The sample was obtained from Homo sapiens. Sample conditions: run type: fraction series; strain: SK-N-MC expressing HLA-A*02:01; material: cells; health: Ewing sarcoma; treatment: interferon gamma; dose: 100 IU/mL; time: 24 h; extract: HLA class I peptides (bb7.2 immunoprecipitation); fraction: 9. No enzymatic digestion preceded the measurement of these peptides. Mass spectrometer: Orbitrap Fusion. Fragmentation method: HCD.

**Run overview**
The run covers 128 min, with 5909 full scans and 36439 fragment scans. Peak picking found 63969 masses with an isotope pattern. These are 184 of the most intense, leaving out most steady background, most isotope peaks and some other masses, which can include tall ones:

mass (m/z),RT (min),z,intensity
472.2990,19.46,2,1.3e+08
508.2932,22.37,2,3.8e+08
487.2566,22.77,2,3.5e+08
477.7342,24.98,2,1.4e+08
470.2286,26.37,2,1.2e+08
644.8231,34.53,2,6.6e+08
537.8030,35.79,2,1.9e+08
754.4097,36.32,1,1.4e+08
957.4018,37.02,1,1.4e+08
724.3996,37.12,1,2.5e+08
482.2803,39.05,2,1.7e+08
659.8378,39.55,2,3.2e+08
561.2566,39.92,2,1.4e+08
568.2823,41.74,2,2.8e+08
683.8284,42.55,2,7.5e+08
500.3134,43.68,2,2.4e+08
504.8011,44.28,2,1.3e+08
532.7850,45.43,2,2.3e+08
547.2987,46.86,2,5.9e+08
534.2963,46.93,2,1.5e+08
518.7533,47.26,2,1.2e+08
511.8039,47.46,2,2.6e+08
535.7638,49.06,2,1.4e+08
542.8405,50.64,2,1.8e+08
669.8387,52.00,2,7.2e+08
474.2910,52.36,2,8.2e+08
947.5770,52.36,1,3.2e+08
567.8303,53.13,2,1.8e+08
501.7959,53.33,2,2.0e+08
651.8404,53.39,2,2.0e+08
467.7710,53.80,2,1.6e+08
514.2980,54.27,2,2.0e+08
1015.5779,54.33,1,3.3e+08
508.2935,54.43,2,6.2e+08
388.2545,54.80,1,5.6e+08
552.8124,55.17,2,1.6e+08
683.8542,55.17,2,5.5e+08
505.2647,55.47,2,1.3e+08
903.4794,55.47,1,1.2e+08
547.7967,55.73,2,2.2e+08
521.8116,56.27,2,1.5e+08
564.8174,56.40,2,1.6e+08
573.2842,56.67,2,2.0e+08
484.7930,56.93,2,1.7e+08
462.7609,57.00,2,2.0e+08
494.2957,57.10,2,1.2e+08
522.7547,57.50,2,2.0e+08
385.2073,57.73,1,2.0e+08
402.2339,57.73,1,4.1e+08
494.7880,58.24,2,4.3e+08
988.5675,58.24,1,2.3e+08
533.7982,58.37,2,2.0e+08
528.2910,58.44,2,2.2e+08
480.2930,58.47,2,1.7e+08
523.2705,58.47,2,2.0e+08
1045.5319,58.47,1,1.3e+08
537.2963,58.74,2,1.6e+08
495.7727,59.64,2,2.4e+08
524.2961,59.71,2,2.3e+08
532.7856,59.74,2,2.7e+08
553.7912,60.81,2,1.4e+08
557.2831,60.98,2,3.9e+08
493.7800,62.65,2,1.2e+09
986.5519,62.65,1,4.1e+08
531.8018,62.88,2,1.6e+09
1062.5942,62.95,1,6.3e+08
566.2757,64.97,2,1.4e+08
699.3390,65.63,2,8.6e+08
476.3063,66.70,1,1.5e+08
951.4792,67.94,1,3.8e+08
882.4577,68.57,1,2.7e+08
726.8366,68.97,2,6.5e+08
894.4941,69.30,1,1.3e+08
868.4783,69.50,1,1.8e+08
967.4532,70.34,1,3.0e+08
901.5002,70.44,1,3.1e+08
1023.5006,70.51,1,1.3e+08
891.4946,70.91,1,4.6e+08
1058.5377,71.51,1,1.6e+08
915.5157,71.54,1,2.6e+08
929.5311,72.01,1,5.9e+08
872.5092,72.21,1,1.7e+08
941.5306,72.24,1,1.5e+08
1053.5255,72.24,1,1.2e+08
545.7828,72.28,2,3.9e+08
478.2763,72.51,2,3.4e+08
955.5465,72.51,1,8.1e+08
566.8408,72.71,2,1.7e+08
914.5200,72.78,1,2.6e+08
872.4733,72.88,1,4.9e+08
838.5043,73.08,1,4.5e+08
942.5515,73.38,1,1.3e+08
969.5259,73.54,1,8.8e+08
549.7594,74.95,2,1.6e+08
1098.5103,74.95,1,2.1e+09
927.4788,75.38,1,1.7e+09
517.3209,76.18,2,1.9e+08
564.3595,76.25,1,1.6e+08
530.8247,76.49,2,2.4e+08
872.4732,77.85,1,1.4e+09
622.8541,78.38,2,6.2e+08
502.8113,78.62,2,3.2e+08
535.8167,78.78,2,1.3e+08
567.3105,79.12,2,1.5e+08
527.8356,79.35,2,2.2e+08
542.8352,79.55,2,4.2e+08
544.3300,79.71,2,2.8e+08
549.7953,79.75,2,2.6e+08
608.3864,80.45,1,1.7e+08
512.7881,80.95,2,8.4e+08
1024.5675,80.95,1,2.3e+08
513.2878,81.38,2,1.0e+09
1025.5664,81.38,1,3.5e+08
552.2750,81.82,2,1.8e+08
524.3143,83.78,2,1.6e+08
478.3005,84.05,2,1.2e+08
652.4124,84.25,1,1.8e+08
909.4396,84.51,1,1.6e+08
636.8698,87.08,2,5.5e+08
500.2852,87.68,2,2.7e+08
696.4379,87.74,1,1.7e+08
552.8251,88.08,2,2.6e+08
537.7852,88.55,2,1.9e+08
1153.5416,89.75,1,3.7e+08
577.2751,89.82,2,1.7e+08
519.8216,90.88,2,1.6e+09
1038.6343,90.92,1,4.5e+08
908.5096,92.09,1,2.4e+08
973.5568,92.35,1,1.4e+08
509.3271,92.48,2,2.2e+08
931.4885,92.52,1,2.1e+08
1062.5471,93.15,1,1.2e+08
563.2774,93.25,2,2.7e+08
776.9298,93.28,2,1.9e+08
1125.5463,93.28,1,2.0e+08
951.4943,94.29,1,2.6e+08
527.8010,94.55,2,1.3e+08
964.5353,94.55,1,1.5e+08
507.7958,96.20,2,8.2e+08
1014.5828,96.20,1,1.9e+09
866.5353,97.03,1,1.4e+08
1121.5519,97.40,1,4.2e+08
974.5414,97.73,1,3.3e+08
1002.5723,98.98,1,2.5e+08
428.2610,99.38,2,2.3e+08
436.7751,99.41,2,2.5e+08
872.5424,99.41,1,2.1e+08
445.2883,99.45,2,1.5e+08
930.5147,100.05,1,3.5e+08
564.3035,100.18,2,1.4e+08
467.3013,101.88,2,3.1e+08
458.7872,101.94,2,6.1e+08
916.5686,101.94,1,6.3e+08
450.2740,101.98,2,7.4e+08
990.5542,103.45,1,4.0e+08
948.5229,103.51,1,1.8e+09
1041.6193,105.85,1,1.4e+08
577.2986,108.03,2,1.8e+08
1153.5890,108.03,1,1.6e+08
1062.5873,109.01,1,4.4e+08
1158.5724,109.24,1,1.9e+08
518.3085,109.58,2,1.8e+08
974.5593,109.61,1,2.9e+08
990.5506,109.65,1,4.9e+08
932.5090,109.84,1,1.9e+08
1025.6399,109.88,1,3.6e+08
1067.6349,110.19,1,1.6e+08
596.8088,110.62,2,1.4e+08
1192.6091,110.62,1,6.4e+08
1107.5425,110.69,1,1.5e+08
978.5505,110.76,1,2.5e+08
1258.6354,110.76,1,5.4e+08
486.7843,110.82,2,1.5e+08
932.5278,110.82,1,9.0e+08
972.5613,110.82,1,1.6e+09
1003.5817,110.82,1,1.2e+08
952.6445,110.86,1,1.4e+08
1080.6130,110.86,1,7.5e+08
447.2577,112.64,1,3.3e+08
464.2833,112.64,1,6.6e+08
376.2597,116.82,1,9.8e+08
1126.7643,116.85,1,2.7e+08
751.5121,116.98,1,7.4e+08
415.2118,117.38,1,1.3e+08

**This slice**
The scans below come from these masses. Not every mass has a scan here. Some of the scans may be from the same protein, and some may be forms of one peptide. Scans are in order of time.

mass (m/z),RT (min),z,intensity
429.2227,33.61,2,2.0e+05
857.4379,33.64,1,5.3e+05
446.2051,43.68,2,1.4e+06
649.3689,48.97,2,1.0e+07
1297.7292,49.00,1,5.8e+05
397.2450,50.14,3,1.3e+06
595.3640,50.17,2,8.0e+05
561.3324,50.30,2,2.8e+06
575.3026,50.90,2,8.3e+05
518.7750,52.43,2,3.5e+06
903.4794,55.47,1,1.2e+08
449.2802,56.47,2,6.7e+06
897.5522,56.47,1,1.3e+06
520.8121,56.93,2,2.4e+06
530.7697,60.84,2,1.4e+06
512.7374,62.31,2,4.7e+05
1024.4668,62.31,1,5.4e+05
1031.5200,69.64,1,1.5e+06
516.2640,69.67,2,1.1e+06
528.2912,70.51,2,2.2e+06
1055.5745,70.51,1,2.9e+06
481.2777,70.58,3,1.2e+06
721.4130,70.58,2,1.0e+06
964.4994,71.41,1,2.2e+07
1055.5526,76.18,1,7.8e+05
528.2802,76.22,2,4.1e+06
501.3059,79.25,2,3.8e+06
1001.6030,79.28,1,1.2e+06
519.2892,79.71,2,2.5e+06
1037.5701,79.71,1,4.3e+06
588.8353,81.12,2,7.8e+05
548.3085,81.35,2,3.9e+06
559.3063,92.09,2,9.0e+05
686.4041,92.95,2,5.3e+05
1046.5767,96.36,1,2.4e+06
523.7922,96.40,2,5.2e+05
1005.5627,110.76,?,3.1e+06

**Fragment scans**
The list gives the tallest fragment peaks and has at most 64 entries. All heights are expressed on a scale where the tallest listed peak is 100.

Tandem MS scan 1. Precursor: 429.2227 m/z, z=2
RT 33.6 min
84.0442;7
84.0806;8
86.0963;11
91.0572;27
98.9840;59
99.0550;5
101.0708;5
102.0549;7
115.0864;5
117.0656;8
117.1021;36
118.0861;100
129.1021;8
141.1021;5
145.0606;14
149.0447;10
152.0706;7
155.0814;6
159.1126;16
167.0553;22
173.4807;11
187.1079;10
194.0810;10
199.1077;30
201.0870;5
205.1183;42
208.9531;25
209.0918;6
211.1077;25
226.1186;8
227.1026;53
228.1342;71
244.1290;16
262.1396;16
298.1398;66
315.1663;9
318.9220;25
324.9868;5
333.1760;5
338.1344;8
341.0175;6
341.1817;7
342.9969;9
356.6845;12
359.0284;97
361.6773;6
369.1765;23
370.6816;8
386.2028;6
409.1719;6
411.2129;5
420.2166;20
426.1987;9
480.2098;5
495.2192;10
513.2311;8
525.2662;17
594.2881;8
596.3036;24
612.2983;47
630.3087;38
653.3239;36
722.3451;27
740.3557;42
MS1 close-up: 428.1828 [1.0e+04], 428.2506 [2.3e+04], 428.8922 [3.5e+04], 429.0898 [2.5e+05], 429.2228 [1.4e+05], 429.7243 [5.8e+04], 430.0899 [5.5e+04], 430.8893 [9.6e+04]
Assignment: VQPEAAGSV - 99%
From: Serine/threonine-protein phosphatase 6 regulatory subunit 3 (PPP6R3, Q5H9R7)
Explained peaks:
84.0442,imm E-H2O
101.0708,imm Q
102.0549,imm E
117.0656,int. GS-CO
118.0861,y1
145.0606,int. GS
187.1079,y2-H2O
199.1077,int. PE-CO
201.0870,int. EA
205.1183,y2
209.0918,int. PE-H2O
211.1077,b2-NH3
226.1186,int. QP
227.1026,int. PE
228.1342,b2
244.1290,y3-H2O
262.1396,y3
298.1398,int. PEA
315.1663,y4-H2O
333.1760,y4
369.1765,int. PEAA
386.2028,y5-H2O
420.2166,p-H2O²⁺
426.1987,int. QPEA
513.2311,int. PEAAGS
525.2662,b5
596.3036,b6
612.2983,y7-H2O
630.3087,y7
653.3239,b7
722.3451,b8-H2O
740.3557,b8

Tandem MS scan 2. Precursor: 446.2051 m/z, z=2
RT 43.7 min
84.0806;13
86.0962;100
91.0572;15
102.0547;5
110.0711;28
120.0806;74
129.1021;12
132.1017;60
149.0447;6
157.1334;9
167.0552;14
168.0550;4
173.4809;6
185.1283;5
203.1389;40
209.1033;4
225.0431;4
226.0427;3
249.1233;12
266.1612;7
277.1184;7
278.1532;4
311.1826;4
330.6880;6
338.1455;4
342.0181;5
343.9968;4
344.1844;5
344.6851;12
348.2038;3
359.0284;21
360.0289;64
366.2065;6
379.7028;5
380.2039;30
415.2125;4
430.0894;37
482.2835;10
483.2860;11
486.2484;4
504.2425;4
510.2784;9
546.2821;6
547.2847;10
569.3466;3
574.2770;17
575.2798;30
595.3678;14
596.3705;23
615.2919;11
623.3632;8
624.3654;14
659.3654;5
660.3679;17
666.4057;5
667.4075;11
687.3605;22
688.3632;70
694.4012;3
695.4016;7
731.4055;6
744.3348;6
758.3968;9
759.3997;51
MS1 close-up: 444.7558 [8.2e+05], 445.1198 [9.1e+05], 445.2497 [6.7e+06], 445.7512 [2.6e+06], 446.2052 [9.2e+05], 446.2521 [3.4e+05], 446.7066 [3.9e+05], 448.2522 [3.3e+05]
Assignment: unknown

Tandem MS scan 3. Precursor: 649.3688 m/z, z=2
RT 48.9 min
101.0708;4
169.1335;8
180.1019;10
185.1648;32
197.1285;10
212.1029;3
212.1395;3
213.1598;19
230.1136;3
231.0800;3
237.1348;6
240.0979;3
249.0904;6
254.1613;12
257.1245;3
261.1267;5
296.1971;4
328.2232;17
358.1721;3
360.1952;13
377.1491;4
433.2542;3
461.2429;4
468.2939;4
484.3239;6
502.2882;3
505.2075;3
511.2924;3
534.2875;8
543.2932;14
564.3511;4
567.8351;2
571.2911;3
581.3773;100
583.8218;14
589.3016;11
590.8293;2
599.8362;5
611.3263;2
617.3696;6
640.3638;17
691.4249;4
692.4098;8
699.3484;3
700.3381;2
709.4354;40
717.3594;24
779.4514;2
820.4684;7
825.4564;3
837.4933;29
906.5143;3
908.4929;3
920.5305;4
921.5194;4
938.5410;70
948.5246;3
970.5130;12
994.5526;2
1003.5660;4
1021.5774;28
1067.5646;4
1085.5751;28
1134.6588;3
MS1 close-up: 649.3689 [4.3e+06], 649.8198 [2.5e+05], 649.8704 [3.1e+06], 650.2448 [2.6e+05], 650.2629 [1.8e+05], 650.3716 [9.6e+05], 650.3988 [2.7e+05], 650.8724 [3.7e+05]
Assignment: VLM[+15.9949]TQQPRPVL - 99%
From: H/ACA ribonucleoprotein complex subunit 3 (NOP10, Q9NPE3)
Explained peaks:
101.0708,imm Q
169.1335,int. PV-CO
185.1648,a2
197.1285,int. PV
212.1029,int. TQ-H2O
213.1598,b2
230.1136,int. TQ
231.0800,int. M[+15.9949]T-H2O
249.0904,int. M[+15.9949]T
254.1613,int. PR
257.1245,int. QQ
261.1267,int. LM[+15.9949]
296.1971,b3-CH4SO
328.2232,y3
358.1721,int. TQQ
360.1952,b3
377.1491,int. M[+15.9949]TQ
461.2429,b4
484.3239,y4
505.2075,int. M[+15.9949]TQQ
511.2924,y9-CH4SO²⁺
534.2875,b9²⁺
543.2932,y9²⁺
564.3511,y5-NH3
567.8351,y10-CH4SO²⁺
571.2911,b5-H2O
581.3773,y5
583.8218,b10²⁺
589.3016,b5
590.8293,y10-H2O²⁺
599.8362,y10²⁺
617.3696,p-CH4SO²⁺
640.3638,p-H2O²⁺
692.4098,y6-NH3
699.3484,b6-H2O
700.3381,b6-NH3
709.4354,y6
717.3594,b6
820.4684,y7-NH3
837.4933,y7
906.5143,b8-CH4SO
920.5305,y8-H2O
921.5194,y8-NH3
938.5410,y8
970.5130,b8
1003.5660,b9-CH4SO
1021.5774,y9-CH4SO
1067.5646,b9
1085.5751,y9
1134.6588,y10-CH4SO

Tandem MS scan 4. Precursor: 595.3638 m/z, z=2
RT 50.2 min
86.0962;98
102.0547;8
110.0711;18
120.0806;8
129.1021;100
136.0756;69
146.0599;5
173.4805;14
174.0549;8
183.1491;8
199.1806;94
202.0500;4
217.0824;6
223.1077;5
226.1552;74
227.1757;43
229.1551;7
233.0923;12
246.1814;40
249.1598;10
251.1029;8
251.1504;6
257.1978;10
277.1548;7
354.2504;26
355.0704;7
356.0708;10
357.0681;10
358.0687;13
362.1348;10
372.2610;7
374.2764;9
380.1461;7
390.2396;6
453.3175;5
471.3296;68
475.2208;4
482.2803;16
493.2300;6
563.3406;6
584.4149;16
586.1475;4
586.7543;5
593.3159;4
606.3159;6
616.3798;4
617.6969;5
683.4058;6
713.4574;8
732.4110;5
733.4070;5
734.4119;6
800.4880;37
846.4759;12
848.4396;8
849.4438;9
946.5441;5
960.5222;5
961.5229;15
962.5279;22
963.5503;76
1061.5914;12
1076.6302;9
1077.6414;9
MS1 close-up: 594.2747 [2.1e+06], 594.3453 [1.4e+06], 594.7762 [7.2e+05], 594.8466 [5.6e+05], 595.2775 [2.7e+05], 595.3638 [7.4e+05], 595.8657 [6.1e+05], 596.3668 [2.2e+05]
Assignment: LLYSEIPKKV - 99%
From: Dipeptidyl peptidase 9 (DPP9, Q86TI2)
Explained peaks:
86.0962,imm L/I
102.0547,imm E
136.0756,imm Y
199.1806,a2
217.0824,int. SE
223.1077,int. YS-CO
226.1552,int. PK
227.1757,b2
229.1551,y2-NH3
233.0923,int. YS-H2O
246.1814,y2
249.1598,int. LY-CO
251.1029,int. YS
257.1978,int. KK
277.1548,int. LY
354.2504,int. PKK
362.1348,int. YSE-H2O
374.2764,y3
380.1461,int. YSE
390.2396,b3
453.3175,y4-H2O
471.3296,y4
482.2803,y8²⁺
493.2300,int. LYSE
584.4149,y5
606.3159,b5
713.4574,y6
800.4880,y7
963.5503,y8
1076.6302,y9
1077.6414,y9+i

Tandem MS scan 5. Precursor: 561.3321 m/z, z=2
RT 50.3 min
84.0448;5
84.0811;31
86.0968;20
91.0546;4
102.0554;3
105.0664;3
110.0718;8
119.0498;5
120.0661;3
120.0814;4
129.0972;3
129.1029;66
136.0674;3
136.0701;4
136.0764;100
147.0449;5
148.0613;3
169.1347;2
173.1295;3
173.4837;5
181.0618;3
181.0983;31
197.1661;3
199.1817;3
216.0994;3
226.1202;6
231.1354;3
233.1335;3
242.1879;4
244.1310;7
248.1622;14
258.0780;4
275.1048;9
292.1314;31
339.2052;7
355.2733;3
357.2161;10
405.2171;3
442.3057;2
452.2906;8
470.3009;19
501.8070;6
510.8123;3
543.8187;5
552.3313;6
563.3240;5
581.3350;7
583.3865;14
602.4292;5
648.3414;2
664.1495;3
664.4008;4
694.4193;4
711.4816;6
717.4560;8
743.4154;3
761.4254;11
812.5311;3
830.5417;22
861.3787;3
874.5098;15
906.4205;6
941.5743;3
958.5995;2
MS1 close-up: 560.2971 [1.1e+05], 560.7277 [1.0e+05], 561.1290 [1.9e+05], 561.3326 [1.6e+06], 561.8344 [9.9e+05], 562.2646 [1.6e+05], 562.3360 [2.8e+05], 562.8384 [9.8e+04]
Assignment: YQIDKLIKT - 99%
From: Neuroguidin (NGDN, Q8NEJ9)
Explained peaks:
84.0448,imm Q-NH3
84.0811,imm K-NH3
86.0968,imm L/I
102.0554,y1-H2O
120.0661,y1
136.0764,imm Y
231.1354,y2-NH3
242.1879,int. KL
244.1310,int. DK
248.1622,y2
275.1048,b2-NH3
292.1314,b2
355.2733,int. KLI
357.2161,int. IDK
405.2171,b3
470.3009,int. IDKL
501.8070,b8²⁺
552.3313,p-H2O²⁺
602.4292,y5
648.3414,b5
717.4560,y6
743.4154,b6-H2O
761.4254,b6
812.5311,y7-H2O
830.5417,y7
874.5098,b7
941.5743,y8-NH3
958.5995,y8

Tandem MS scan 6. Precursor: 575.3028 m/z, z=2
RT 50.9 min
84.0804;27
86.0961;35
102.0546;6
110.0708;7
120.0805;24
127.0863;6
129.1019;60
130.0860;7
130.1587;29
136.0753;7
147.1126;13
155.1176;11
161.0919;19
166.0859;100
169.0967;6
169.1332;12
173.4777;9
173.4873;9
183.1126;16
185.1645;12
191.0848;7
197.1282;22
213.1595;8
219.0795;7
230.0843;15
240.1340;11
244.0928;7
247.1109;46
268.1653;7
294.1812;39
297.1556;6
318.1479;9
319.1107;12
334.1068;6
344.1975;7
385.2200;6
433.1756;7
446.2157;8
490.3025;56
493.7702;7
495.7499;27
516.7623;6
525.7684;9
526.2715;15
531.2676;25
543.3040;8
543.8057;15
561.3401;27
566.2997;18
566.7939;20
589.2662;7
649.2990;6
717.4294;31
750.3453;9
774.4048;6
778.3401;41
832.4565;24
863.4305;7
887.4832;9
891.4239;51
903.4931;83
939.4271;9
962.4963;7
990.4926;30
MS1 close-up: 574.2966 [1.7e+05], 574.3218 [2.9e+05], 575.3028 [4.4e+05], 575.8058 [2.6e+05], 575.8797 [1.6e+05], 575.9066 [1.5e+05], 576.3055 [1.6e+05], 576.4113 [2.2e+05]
Assignment: VM[+15.9949]ADGVAPVFK - 99%
From: WW domain-binding protein 4 (WBP4, O75554)
Explained peaks:
84.0804,imm K-NH3
120.0805,imm F
129.1019,y1-H2O
130.0860,y1-NH3
147.1126,y1
183.1126,b2-CH4SO
244.0928,int. ADG
247.1109,b2
268.1653,int. VAP
294.1812,y2
318.1479,b3
334.1068,int. M[+15.9949]AD
344.1975,int. PVF
433.1756,b4
490.3025,y4
493.7702,y10-CH4SO²⁺
516.7623,y10-H2O²⁺
525.7684,y10²⁺
543.3040,p-CH4SO²⁺
561.3401,y5
566.2997,p-H2O²⁺
566.7939,p-NH3²⁺
589.2662,b6
717.4294,y7
832.4565,y8
903.4931,y9

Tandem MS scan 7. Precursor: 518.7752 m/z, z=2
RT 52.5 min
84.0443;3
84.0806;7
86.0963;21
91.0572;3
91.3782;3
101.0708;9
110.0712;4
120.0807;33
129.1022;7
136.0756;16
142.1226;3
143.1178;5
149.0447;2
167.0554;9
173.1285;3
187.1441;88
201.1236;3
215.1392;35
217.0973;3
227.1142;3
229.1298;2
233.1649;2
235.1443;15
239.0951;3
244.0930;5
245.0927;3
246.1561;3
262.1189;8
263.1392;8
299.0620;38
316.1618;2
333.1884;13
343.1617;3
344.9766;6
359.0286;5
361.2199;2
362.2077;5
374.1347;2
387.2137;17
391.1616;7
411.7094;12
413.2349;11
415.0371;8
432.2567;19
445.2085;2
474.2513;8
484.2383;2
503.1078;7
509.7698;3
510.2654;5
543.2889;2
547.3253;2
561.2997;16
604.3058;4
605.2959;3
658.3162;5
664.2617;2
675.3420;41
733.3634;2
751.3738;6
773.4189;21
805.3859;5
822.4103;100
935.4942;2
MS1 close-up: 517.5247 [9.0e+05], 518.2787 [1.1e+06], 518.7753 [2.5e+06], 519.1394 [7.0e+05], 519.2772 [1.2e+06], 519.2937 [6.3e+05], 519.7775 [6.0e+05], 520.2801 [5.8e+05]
Assignment: TLFNEVSRA - 99%
From: Non-structural maintenance of chromosomes element 4 homolog A (NSMCE4A, Q9NXX6)
Explained peaks:
84.0443,imm E-H2O
86.0963,imm L/I
120.0807,imm F
187.1441,a2
215.1392,b2
229.1298,y2-NH3
244.0930,int. NE
246.1561,y2
262.1189,int. FN
316.1618,y3-NH3
333.1884,y3
343.1617,int. NEV
362.2077,b3
391.1616,int. FNE
411.7094,y7²⁺
432.2567,y4
474.2513,b8²⁺
509.7698,p-H2O²⁺
510.2654,p-NH3²⁺
543.2889,y5-H2O
561.2997,y5
605.2959,b5
658.3162,y6-NH3
675.3420,y6
805.3859,y7-NH3
822.4103,y7
935.4942,y8

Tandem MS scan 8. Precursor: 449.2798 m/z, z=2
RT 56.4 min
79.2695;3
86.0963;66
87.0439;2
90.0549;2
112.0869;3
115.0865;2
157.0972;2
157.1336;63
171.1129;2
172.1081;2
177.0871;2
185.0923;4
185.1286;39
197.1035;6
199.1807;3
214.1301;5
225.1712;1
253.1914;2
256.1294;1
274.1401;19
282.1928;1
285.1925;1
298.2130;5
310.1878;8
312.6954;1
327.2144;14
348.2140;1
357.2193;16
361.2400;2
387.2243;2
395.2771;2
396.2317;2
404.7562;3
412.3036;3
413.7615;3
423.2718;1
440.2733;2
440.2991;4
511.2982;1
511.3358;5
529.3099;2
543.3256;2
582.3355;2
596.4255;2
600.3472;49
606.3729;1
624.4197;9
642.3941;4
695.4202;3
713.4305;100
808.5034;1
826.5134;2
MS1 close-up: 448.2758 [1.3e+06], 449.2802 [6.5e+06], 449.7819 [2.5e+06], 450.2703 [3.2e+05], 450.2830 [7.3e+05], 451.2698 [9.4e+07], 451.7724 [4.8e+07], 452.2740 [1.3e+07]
Assignment: ALLGRIPSA - 99%
From: ATP synthase F(1) complex subunit beta, mitochondrial (ATP5F1B, P06576)
Explained peaks:
86.0963,imm L/I
90.0549,y1
112.0869,imm R-NH3
157.0972,int. PS-CO
157.1336,a2
171.1129,int. LG
177.0871,y2
185.0923,int. PS
185.1286,b2
214.1301,int. GR
256.1294,y3-H2O
274.1401,y3
298.2130,b3
327.2144,int. LGR
348.2140,y7-H2O²⁺
357.2193,y7²⁺
361.2400,b7²⁺
387.2243,y4
404.7562,b8²⁺
413.7615,y8²⁺
440.2733,p-H2O²⁺
440.2991,int. LLGR
511.3358,b5
543.3256,y5
582.3355,y6-H2O
596.4255,a6
600.3472,y6
624.4197,b6
695.4202,y7-H2O
713.4305,y7
808.5034,b8
826.5134,y8

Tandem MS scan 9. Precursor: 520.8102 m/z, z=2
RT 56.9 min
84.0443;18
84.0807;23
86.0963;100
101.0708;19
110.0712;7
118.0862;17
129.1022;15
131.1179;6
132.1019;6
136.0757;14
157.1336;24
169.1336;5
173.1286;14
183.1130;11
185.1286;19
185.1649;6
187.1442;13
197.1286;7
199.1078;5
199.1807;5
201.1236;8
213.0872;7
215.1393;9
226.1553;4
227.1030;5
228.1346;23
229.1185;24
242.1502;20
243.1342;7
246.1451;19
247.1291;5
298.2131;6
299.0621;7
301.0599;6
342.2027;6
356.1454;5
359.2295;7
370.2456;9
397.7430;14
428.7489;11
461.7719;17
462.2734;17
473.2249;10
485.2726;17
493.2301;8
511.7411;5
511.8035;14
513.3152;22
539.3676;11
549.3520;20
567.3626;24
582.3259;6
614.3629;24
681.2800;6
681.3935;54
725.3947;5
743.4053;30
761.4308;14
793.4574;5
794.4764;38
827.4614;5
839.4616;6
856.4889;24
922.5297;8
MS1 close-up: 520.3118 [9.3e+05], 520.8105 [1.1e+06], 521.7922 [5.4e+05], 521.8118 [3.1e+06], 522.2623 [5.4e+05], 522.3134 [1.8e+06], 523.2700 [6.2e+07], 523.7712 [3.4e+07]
Assignment: ALLETPQRL - 98%
From: Probable ATP-dependent RNA helicase DDX47 (DDX47, Q9H0S4)
Explained peaks:
84.0443,imm E-H2O
86.0963,imm L/I
101.0708,imm Q
132.1019,y1
157.1336,a2
185.1286,b2
298.2131,b3
428.7489,y7²⁺
511.8035,p-H2O²⁺
513.3152,y4
614.3629,y5
725.3947,y6-H2O
743.4053,y6
839.4616,y7-NH3
856.4889,y7
Likely also present: KQIDPVLQV, charge 2, m/z 520.31; its peaks: y1 118.0862, y2 246.1451, y3 359.2295, b3 370.2456, b4 485.2726, b5 582.3259, b6 681.3935, b7 794.4764

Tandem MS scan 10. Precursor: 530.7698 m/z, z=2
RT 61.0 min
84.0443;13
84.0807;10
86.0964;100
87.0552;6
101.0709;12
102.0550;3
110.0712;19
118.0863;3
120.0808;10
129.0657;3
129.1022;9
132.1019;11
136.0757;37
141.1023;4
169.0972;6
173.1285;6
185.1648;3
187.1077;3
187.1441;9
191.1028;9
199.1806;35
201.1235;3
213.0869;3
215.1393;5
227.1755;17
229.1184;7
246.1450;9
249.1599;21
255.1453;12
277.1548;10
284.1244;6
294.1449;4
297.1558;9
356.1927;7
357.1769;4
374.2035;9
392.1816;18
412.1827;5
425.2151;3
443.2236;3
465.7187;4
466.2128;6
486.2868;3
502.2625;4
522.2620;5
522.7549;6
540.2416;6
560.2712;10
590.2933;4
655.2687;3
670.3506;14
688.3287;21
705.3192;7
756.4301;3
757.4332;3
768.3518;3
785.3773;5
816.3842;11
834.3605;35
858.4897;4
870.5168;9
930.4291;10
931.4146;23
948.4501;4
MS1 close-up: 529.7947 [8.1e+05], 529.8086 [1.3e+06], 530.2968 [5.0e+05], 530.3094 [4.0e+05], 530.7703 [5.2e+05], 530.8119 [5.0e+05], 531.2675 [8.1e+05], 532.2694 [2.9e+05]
Assignment: LIEDFSTHV - 99%
From: GON-4-like protein (GON4L, Q3T8J9) (or a close relative)
Explained peaks:
84.0443,imm E-H2O
86.0964,imm L/I
102.0550,imm E
110.0712,imm H
118.0863,y1
120.0808,imm F
199.1806,a2
227.1755,b2
255.1453,y2
356.1927,y3
425.2151,y4-H2O
443.2236,y4
590.2933,y5
705.3192,y6
834.3605,y7

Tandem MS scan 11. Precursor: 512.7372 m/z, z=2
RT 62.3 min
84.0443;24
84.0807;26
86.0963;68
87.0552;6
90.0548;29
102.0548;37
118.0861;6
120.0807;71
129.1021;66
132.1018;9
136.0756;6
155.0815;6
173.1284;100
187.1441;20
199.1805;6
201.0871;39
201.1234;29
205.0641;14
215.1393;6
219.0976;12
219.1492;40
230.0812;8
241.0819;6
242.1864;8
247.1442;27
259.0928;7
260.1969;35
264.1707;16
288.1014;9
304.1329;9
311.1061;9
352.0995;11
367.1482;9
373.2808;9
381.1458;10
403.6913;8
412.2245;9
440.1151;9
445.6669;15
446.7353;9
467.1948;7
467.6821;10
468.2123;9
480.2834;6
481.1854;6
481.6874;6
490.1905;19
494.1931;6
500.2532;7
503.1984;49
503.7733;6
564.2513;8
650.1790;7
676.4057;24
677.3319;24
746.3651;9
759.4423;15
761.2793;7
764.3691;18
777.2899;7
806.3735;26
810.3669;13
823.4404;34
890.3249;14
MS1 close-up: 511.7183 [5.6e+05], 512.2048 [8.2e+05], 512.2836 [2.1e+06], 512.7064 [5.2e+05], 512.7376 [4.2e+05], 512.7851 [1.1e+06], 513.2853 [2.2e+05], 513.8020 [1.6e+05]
Assignment: YM[+15.9949]VGPIEEA - 99%
From: ATP synthase F(1) complex subunit beta, mitochondrial (ATP5F1B, P06576)
Explained peaks:
84.0443,imm E-H2O
86.0963,imm L/I
90.0548,y1
102.0548,imm E
136.0756,imm Y
201.0871,y2-H2O
219.0976,y2
311.1061,b2
467.1948,b4
500.2532,b5-CH4SO
564.2513,b5
677.3319,b6
806.3735,b7

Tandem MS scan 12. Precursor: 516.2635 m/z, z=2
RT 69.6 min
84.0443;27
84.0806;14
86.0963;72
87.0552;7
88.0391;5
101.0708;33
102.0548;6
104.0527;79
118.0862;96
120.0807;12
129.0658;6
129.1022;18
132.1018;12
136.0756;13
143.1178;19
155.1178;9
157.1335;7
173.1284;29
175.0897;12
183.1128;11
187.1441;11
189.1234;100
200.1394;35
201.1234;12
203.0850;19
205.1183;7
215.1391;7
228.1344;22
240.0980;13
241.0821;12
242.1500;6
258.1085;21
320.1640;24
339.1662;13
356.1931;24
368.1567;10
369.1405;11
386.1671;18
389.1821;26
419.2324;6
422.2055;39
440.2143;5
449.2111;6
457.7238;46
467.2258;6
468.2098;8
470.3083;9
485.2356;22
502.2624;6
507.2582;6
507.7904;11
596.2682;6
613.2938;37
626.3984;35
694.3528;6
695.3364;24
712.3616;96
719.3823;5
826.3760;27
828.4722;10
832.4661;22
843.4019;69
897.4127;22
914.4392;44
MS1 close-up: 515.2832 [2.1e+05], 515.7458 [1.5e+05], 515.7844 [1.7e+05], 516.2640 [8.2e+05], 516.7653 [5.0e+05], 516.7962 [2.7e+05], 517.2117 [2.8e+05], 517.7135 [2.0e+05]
Assignment: NLQEQVMAV - 99%
From: Neuroguidin (NGDN, Q8NEJ9)
Explained peaks:
84.0443,imm E-H2O
86.0963,imm L/I
87.0552,a1
101.0708,imm Q
102.0548,imm E
104.0527,imm M
118.0862,y1
175.0897,int. MA-CO
189.1234,y2
200.1394,a2
203.0850,int. MA
228.1344,b2
240.0980,int. QE-H2O
242.1500,int. LQ
258.1085,int. QE
320.1640,y3
339.1662,b3-NH3
356.1931,b3
368.1567,int. QEQ-H2O
386.1671,int. QEQ
419.2324,y4
467.2258,b4-H2O
468.2098,b4-NH3
485.2356,b4
507.2582,p-H2O²⁺
596.2682,b5-NH3
613.2938,b5
694.3528,b6-H2O
695.3364,b6-NH3
712.3616,b6
826.3760,b7-NH3
843.4019,b7
897.4127,b8-NH3
914.4392,b8

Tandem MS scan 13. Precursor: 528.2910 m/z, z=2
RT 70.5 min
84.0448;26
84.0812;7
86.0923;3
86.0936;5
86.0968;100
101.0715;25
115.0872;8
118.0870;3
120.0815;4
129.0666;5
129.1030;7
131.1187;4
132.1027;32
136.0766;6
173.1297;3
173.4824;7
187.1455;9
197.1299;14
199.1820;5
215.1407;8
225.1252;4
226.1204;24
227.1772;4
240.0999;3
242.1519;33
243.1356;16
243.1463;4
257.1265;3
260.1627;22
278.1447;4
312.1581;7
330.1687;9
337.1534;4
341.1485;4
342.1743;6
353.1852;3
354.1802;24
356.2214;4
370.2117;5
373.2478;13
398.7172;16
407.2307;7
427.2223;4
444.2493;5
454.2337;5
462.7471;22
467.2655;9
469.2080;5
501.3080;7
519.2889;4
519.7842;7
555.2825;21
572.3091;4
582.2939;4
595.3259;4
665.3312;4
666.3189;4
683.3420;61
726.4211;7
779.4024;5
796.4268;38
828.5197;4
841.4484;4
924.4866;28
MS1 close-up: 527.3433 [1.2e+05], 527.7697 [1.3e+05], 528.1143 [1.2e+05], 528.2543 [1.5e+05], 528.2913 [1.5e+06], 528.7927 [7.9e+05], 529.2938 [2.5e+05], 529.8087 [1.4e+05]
Assignment: ITDPQQLQL - 99%
From: Ribonucleoside-diphosphate reductase subunit M2 (RRM2, P31350)
Explained peaks:
84.0448,imm Q-NH3
86.0968,imm L/I
101.0715,imm Q
132.1027,y1
187.1455,a2
197.1299,b2-H2O
215.1407,b2
226.1204,int. PQ
242.1519,y2-H2O
243.1356,y2-NH3
257.1265,int. QQ
260.1627,y2
312.1581,b3-H2O
330.1687,b3
341.1485,int. DPQ
354.1802,int. PQQ
356.2214,y3-NH3
370.2117,int. QQL
373.2478,y3
427.2223,b4
467.2655,int. PQQL
469.2080,int. DPQQ
501.3080,y4
519.2889,p-H2O²⁺
519.7842,p-NH3²⁺
555.2825,b5
595.3259,int. PQQLQ
665.3312,b6-H2O
666.3189,b6-NH3
683.3420,b6
726.4211,y6
779.4024,b7-NH3
796.4268,b7
841.4484,y7
924.4866,b8

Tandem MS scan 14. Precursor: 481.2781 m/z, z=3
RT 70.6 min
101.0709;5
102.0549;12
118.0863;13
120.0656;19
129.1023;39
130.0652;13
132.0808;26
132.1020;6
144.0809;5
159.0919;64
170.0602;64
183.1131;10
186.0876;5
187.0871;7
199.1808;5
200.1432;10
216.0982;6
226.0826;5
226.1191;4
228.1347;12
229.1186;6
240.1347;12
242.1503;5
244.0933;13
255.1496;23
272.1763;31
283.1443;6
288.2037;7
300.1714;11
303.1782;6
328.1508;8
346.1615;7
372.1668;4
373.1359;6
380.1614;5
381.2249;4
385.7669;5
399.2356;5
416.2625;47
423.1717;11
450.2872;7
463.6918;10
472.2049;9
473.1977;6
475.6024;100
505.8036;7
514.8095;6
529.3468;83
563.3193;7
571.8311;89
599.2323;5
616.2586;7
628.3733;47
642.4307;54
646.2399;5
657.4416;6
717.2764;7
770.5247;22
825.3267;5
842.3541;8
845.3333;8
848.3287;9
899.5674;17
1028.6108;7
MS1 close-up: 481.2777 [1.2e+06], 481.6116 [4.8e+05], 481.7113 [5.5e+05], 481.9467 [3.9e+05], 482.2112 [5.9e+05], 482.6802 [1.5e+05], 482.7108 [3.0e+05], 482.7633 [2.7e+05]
Assignment: WLNEEKIIQRL - 99%
From: Serine/threonine-protein phosphatase 6 regulatory subunit 3 (PPP6R3, Q5H9R7)
Explained peaks:
101.0709,imm Q
102.0549,imm E
132.1020,y1
159.0919,imm W
216.0982,int. NE-CO
226.0826,int. NE-H2O
228.1347,int. LN
242.1503,int. IQ
244.0933,int. NE
272.1763,a2
288.2037,y2
300.1714,b2
373.1359,int. NEE
385.7669,y6²⁺
399.2356,y3-NH3
416.2625,y3
450.2872,y7²⁺
475.6024,p-NH3³⁺
505.8036,y8-H2O²⁺
514.8095,y8²⁺
529.3468,y4
563.3193,y9-NH3²⁺
571.8311,y9²⁺
628.3733,y10²⁺
642.4307,y5
770.5247,y6
899.5674,y7
1028.6108,y8

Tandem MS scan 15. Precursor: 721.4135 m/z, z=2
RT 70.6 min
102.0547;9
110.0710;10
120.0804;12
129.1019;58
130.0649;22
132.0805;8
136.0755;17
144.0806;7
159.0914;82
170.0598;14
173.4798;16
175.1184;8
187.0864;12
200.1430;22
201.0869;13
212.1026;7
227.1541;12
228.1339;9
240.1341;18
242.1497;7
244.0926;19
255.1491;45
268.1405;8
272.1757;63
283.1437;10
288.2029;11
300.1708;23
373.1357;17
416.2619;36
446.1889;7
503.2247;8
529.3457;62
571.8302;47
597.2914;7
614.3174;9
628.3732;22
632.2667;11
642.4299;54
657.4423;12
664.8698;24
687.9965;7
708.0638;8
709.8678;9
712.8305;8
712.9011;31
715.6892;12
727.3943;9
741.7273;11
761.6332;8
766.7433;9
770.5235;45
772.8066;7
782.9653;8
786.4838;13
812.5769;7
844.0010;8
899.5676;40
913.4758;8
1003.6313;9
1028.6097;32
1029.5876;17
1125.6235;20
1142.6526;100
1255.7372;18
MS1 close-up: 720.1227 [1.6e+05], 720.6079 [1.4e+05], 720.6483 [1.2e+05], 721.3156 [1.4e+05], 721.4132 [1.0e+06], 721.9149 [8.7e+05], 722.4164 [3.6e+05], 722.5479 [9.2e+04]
The same neutral mass as scan 14, at another charge and at about the same time. Shared peaks include that scan's y3, y4, y5, y6, y7, y8, y9²⁺ and y10²⁺.
Assignment: WLNEEKIIQRL - 99%
From: Serine/threonine-protein phosphatase 6 regulatory subunit 3 (PPP6R3, Q5H9R7)
Explained peaks:
102.0547,imm E
159.0914,imm W
228.1339,int. LN
242.1497,int. IQ
244.0926,int. NE
272.1757,a2
288.2029,y2
300.1708,b2
373.1357,int. NEE
416.2619,y3
529.3457,y4
571.8302,y9²⁺
628.3732,y10²⁺
642.4299,y5
712.9011,p-NH3²⁺
770.5235,y6
899.5676,y7
913.4758,b7
1028.6097,y8
1125.6235,y9-NH3
1142.6526,y9
1255.7372,y10

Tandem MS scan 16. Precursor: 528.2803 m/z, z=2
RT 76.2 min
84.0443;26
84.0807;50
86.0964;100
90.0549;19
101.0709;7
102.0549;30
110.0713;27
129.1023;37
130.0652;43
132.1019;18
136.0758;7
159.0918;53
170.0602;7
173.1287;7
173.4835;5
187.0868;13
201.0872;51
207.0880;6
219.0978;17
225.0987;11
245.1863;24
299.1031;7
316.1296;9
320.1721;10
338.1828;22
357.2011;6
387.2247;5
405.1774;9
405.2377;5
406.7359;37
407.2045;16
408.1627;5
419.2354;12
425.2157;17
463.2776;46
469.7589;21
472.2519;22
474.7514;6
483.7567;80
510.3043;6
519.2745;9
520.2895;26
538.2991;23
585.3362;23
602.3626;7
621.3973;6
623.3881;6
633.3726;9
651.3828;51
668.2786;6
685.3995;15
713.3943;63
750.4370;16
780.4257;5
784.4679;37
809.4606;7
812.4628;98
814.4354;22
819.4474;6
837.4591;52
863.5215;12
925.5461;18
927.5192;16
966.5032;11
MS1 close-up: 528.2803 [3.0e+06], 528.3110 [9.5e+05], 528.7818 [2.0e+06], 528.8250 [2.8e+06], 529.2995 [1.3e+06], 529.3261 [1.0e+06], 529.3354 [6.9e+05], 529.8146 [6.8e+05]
Assignment: SLHSLLWEA - 99%
From: Disabled homolog 2-interacting protein (DAB2IP, Q5VWQ8)
Explained peaks:
84.0443,imm E-H2O
86.0964,imm L/I
90.0549,y1
102.0549,imm E
110.0713,imm H
159.0918,imm W
173.1287,a2
201.0872,y2-H2O
207.0880,int. HS-H2O
219.0978,y2
225.0987,int. HS
316.1296,int. WE
320.1721,b3-H2O
338.1828,b3
405.1774,y3
407.2045,b4-H2O
419.2354,b7²⁺
425.2157,b4
474.7514,b8-H2O²⁺
483.7567,b8²⁺
510.3043,a5
519.2745,p-H2O²⁺
520.2895,b5-H2O
538.2991,b5
623.3881,a6
633.3726,b6-H2O
651.3828,b6
819.4474,b7-H2O
837.4591,b7
966.5032,b8

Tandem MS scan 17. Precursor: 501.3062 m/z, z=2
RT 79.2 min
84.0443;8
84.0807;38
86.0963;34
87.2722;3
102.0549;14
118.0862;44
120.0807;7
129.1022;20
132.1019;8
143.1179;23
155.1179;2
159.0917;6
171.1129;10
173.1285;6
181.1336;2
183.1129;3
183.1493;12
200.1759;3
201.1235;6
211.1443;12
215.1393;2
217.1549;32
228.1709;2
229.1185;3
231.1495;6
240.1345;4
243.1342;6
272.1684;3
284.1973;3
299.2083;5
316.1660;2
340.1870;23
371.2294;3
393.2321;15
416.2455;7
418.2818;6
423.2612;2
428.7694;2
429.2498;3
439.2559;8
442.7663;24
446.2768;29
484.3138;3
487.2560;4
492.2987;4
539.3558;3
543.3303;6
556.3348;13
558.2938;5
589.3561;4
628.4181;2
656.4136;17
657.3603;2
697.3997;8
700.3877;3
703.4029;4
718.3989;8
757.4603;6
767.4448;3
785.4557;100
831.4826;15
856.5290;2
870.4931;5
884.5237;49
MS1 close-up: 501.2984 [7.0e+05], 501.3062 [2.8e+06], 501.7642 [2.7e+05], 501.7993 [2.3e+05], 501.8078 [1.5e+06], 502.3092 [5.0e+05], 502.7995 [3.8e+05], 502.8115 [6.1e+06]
Assignment: KVAFPLEVV - 99%
From: Interleukin-1 receptor accessory protein (IL1RAP, Q9NPH3)
Explained peaks:
84.0443,imm E-H2O
84.0807,imm K-NH3
86.0963,imm L/I
102.0549,imm E
118.0862,y1
120.0807,imm F
200.1759,a2
201.1235,int. EV-CO
211.1443,b2-NH3
215.1393,int. LE-CO
217.1549,y2
228.1709,b2
229.1185,int. EV
243.1342,int. LE
272.1684,b5²⁺
299.2083,b3
316.1660,int. AFP
340.1870,int. PLE
393.2321,b7²⁺
418.2818,a4
429.2498,b4-NH3
439.2559,int. PLEV
442.7663,b8²⁺
446.2768,b4
487.2560,int. FPLE
492.2987,p-H2O²⁺
543.3303,b5
556.3348,y5
628.4181,a6
656.4136,b6
703.4029,y6
757.4603,a7
767.4448,b7-H2O
785.4557,b7
856.5290,a8
884.5237,b8
Likely also present: GILEKISEI, charge 2, m/z 501.30; its peaks: y1 132.1019, b2 171.1129, b3 284.1973, y5 589.3561, y6 718.3989, y7 831.4826, b8 870.4931

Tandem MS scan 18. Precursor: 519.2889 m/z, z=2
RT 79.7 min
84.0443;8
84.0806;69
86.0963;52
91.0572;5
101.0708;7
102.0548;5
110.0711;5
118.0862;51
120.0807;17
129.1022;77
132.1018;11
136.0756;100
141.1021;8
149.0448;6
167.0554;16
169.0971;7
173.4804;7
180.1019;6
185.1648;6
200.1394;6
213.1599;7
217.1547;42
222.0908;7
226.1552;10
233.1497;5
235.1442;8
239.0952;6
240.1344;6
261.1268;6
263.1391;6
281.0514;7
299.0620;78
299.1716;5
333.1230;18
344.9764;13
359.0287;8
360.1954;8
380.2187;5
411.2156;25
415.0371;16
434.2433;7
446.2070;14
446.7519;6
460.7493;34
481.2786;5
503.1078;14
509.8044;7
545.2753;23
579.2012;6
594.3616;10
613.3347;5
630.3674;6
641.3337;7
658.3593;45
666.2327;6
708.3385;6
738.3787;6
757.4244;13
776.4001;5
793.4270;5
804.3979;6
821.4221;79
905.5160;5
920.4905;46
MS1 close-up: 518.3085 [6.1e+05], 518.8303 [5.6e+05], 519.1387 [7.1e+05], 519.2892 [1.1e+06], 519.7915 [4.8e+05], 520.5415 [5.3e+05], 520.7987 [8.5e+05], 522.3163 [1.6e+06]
Assignment: VLM[+15.9949]GQLYVV - 99%
From: Influenza virus NS1A-binding protein (IVNS1ABP, Q9Y6Y0)
Explained peaks:
84.0443,imm Q-NH3
86.0963,imm L/I
101.0708,imm Q
118.0862,y1
136.0756,imm Y
185.1648,a2
213.1599,b2
217.1547,y2
235.1442,int. YV-CO
261.1268,int. LM[+15.9949]
263.1391,int. YV
299.1716,int. GQL
333.1230,int. M[+15.9949]GQ
360.1954,b3
380.2187,y3
446.2070,int. LM[+15.9949]GQ
481.2786,b5-CH4SO
545.2753,b5
594.3616,b6-CH4SO
630.3674,a6
641.3337,b6-NH3
658.3593,b6
757.4244,b7-CH4SO
793.4270,a7
804.3979,b7-NH3
821.4221,b7
920.4905,b8

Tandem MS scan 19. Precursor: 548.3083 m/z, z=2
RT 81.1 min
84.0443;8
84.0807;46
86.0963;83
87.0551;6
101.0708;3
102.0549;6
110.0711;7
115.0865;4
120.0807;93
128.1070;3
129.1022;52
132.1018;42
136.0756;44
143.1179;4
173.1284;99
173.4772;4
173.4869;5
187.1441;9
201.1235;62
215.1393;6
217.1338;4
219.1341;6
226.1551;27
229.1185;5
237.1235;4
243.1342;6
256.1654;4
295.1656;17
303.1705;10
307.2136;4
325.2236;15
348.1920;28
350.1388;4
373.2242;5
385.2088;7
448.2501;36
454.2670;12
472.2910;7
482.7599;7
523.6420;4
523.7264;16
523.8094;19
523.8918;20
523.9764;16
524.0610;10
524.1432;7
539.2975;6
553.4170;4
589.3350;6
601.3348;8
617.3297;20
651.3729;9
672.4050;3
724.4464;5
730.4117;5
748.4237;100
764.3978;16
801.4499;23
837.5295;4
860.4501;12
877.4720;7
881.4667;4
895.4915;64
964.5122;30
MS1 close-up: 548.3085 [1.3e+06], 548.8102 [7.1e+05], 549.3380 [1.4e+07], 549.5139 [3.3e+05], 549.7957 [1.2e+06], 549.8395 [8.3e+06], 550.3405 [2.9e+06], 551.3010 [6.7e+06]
Assignment: SLFPKVEYI - 99%
From: Dipeptidyl peptidase 9 (DPP9, Q86TI2)
Explained peaks:
84.0443,imm E-H2O
84.0807,imm K-NH3
86.0963,imm L/I
102.0549,imm E
120.0807,imm F
132.1018,y1
136.0756,imm Y
173.1284,a2
201.1235,b2
226.1551,int. PK
229.1185,int. VE
295.1656,y2
325.2236,int. PKV
348.1920,b3
373.2242,int. FPK
448.2501,y7²⁺
454.2670,int. PKVE
472.2910,int. FPKV
482.7599,b8²⁺
539.2975,p-H2O²⁺
617.3297,int. PKVEY
651.3729,y5
672.4050,b6
730.4117,y6-H2O
748.4237,y6
801.4499,b7
895.4915,y7
964.5122,b8

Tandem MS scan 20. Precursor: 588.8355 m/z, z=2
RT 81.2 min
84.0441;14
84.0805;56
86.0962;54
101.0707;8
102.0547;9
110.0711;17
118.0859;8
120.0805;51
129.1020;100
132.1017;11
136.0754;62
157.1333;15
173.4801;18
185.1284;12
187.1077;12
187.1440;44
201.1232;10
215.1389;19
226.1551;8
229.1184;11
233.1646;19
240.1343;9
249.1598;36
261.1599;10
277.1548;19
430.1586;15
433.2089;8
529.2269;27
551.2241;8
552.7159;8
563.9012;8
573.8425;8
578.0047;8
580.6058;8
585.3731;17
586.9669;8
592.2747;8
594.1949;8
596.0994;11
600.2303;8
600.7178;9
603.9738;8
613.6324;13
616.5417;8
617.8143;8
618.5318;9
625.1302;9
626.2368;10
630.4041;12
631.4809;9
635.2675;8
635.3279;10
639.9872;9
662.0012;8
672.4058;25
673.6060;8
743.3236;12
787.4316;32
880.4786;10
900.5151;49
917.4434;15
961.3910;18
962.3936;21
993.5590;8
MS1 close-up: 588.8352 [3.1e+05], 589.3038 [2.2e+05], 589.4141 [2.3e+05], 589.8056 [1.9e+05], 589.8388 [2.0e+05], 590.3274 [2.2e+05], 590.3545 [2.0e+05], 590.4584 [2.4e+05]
Assignment: YLLDSPSLRL - 95%
From: GDP-fucose transporter 1 (SLC35C1, Q96A29)
Explained peaks:
86.0962,imm L/I
132.1017,y1
136.0754,imm Y
249.1598,a2
277.1548,b2
585.3731,y5
672.4058,y6
787.4316,y7
900.5151,y8

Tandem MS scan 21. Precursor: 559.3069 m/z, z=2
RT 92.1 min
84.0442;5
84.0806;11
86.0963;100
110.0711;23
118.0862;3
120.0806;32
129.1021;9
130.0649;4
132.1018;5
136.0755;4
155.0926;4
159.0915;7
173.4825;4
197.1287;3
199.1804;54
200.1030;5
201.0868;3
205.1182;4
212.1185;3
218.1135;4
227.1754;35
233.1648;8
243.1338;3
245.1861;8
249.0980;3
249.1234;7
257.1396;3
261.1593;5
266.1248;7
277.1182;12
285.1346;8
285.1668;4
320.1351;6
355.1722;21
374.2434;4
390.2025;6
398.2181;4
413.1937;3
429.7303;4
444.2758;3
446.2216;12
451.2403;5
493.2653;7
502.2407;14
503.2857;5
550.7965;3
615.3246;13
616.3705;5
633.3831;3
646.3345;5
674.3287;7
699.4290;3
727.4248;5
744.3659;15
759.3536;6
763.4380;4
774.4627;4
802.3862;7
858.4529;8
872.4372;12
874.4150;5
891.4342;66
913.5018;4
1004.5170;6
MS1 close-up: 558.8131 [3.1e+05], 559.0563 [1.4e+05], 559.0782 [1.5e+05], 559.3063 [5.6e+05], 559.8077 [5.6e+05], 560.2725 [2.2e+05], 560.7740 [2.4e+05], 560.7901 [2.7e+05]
Assignment: LLFELFHQA - 99%
From: RNA-binding protein 7 (RBM7, Q9Y580)
Explained peaks:
84.0442,imm E-H2O
86.0963,imm L/I
110.0711,imm H
120.0806,imm F
199.1804,a2
200.1030,y2-H2O
201.0868,y2-NH3
218.1135,y2
227.1754,b2
233.1648,int. LF-CO
243.1338,int. EL
249.1234,int. FE-CO
257.1396,int. FH-CO
261.1593,int. LF
266.1248,int. HQ
277.1182,int. FE
285.1346,int. FH
355.1722,y3
374.2434,b3
390.2025,int. LFE
398.2181,int. LFH
413.1937,int. FHQ
446.2216,y7²⁺
502.2407,y4
503.2857,b4
550.7965,p-NH3²⁺
615.3246,y5
616.3705,b5
744.3659,y6
763.4380,b6
874.4150,y7-NH3
891.4342,y7
1004.5170,y8

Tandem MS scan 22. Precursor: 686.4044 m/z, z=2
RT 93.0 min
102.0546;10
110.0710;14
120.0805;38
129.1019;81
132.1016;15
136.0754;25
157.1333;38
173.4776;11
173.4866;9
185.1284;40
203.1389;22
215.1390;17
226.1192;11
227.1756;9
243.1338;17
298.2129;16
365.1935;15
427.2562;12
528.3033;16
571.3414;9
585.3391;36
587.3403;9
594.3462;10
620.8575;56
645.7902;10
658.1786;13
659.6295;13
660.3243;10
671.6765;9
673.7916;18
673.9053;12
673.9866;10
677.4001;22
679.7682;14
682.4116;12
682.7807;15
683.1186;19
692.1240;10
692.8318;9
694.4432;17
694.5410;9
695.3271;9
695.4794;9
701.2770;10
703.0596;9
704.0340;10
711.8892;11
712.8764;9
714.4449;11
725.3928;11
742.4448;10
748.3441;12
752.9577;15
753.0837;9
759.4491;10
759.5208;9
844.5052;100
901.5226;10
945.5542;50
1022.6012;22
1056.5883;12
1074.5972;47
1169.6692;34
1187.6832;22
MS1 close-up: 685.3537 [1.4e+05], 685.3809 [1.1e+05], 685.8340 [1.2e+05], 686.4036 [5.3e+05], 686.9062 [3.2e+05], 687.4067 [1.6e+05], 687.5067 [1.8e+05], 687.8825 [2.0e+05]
Compared with scan 9, the neutral mass is about 331.19 Da heavier. Shared peaks include that scan's b2, b3 and y1. Shifted by that mass, divided by the ion's charge: scan 9's y4 to 844.5052 (y7 here), y5 to 945.5542 (y8 here), y6 to 1074.5972 (y9 here), y7 to 1187.6832 (y10 here), y7²⁺ to 594.3462 (y10²⁺ here).
Assignment: ALLETPQRLFAL - 99%
From: Probable ATP-dependent RNA helicase DDX47 (DDX47, Q9H0S4)
Explained peaks:
102.0546,imm E
120.0805,imm F
132.1016,y1
157.1333,a2
185.1284,b2
203.1389,y2
215.1390,int. LE-CO
226.1192,int. PQ
227.1756,int. LL
243.1338,int. LE
298.2129,b3
427.2562,b4
528.3033,b5
585.3391,b10²⁺
594.3462,y10²⁺
620.8575,b11²⁺
677.4001,p-H2O²⁺
844.5052,y7
945.5542,y8
1022.6012,b9
1056.5883,y9-H2O
1074.5972,y9
1169.6692,b10
1187.6832,y10

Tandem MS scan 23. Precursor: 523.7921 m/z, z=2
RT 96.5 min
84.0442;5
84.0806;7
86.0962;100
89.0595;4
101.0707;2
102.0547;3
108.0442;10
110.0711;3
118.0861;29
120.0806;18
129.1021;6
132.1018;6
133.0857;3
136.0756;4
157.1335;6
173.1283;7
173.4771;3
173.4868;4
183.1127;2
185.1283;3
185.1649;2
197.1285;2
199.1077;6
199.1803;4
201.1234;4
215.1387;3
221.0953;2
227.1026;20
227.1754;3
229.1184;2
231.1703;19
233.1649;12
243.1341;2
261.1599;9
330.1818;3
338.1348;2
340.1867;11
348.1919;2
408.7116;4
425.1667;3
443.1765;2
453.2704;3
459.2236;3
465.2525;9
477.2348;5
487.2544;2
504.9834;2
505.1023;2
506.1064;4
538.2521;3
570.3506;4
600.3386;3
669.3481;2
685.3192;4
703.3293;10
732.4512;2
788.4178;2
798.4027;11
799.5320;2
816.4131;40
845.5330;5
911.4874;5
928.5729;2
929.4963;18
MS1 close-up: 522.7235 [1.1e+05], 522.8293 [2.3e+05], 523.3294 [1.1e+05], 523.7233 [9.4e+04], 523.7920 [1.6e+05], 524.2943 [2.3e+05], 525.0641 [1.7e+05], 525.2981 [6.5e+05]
Assignment: FLSEPEILV - 99%
From: RAB7A-interacting MON1-CCZ1 complex subunit 1 (RIMOC1, A6NDU8)
Explained peaks:
84.0442,imm E-H2O
86.0962,imm L/I
102.0547,imm E
118.0861,y1
120.0806,imm F
173.1283,int. LS-CO
183.1127,int. LS-H2O
199.1077,int. EP-CO
199.1803,int. IL-CO
201.1234,int. LS
215.1387,int. EI-CO
227.1026,int. EP
227.1754,int. IL
231.1703,y2
233.1649,a2
243.1341,int. EI
261.1599,b2
330.1818,b3-H2O
340.1867,int. PEI
348.1919,b3
443.1765,int. SEPE
453.2704,int. PEIL
459.2236,b4-H2O
477.2348,b4
570.3506,y5
685.3192,b6-H2O
703.3293,b6
788.4178,a7
798.4027,b7-H2O
816.4131,b7
911.4874,b8-H2O
929.4963,b8

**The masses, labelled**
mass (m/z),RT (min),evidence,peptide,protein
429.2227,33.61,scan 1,VQPEAAGSV,PPP6R3
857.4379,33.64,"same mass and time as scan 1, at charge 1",VQPEAAGSV,PPP6R3
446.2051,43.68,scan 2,unknown,-
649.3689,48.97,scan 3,VLM[+15.9949]TQQPRPVL,NOP10
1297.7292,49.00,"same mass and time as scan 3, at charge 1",VLM[+15.9949]TQQPRPVL,NOP10
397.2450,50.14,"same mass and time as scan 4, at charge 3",LLYSEIPKKV,DPP9
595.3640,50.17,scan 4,LLYSEIPKKV,DPP9
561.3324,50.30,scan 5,YQIDKLIKT,NGDN
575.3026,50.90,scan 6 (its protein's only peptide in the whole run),VM[+15.9949]ADGVAPVFK,WBP4 (rests on one peptide)
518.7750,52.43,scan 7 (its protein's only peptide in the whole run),TLFNEVSRA,NSMCE4A (rests on one peptide)
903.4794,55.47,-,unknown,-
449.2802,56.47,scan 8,ALLGRIPSA,ATP5F1B
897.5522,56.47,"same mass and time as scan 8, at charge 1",ALLGRIPSA,ATP5F1B
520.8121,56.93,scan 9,ALLETPQRL,DDX47
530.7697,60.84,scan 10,LIEDFSTHV,GON4L (or a close relative)
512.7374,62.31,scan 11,YM[+15.9949]VGPIEEA,ATP5F1B
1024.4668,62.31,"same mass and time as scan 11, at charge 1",YM[+15.9949]VGPIEEA,ATP5F1B
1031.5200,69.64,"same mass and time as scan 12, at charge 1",NLQEQVMAV,NGDN
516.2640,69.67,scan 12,NLQEQVMAV,NGDN
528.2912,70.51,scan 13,ITDPQQLQL,RRM2
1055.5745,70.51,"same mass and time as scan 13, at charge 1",ITDPQQLQL,RRM2
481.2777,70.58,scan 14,WLNEEKIIQRL,PPP6R3
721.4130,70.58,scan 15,WLNEEKIIQRL,PPP6R3
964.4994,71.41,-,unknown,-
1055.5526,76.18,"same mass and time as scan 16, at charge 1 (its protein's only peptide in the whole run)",SLHSLLWEA,DAB2IP (rests on one peptide)
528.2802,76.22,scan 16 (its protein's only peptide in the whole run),SLHSLLWEA,DAB2IP (rests on one peptide)
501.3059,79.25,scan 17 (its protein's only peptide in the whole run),KVAFPLEVV,IL1RAP (rests on one peptide)
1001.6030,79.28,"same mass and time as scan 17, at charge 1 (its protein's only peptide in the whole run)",KVAFPLEVV,IL1RAP (rests on one peptide)
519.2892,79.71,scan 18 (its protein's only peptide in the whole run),VLM[+15.9949]GQLYVV,IVNS1ABP (rests on one peptide)
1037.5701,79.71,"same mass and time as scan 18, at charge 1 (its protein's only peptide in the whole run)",VLM[+15.9949]GQLYVV,IVNS1ABP (rests on one peptide)
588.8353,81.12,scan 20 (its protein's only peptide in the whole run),YLLDSPSLRL,SLC35C1 (rests on one peptide)
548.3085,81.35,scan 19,SLFPKVEYI,DPP9
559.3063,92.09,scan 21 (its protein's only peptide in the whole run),LLFELFHQA,RBM7 (rests on one peptide)
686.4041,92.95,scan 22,ALLETPQRLFAL,DDX47
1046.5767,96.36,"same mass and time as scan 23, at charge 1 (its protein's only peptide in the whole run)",FLSEPEILV,RIMOC1 (rests on one peptide)
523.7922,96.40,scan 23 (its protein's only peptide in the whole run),FLSEPEILV,RIMOC1 (rests on one peptide)
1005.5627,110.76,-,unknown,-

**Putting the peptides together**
- Scans 1, 14 and 15: 2 peptides of Serine/threonine-protein phosphatase 6 regulatory subunit 3 (PPP6R3, Q5H9R7). These scans cover residues 185-195 and 763-771 of its 873 residues.
- Scans 4 and 19: 2 peptides of Dipeptidyl peptidase 9 (DPP9, Q86TI2). These scans cover residues 86-95 and 344-352 of its 863 residues.
- Scans 5 and 12: 2 peptides of Neuroguidin (NGDN, Q8NEJ9). These scans cover residues 20-28 and 108-116 of its 315 residues.
- Scans 8 and 11: 2 peptides of ATP synthase F(1) complex subunit beta, mitochondrial (ATP5F1B, P06576). These scans cover residues 320-328 and 508-516 of its 529 residues.
- Scans 9 and 22: 2 peptides of Probable ATP-dependent RNA helicase DDX47 (DDX47, Q9H0S4). These scans cover residues 85-96 of its 455 residues.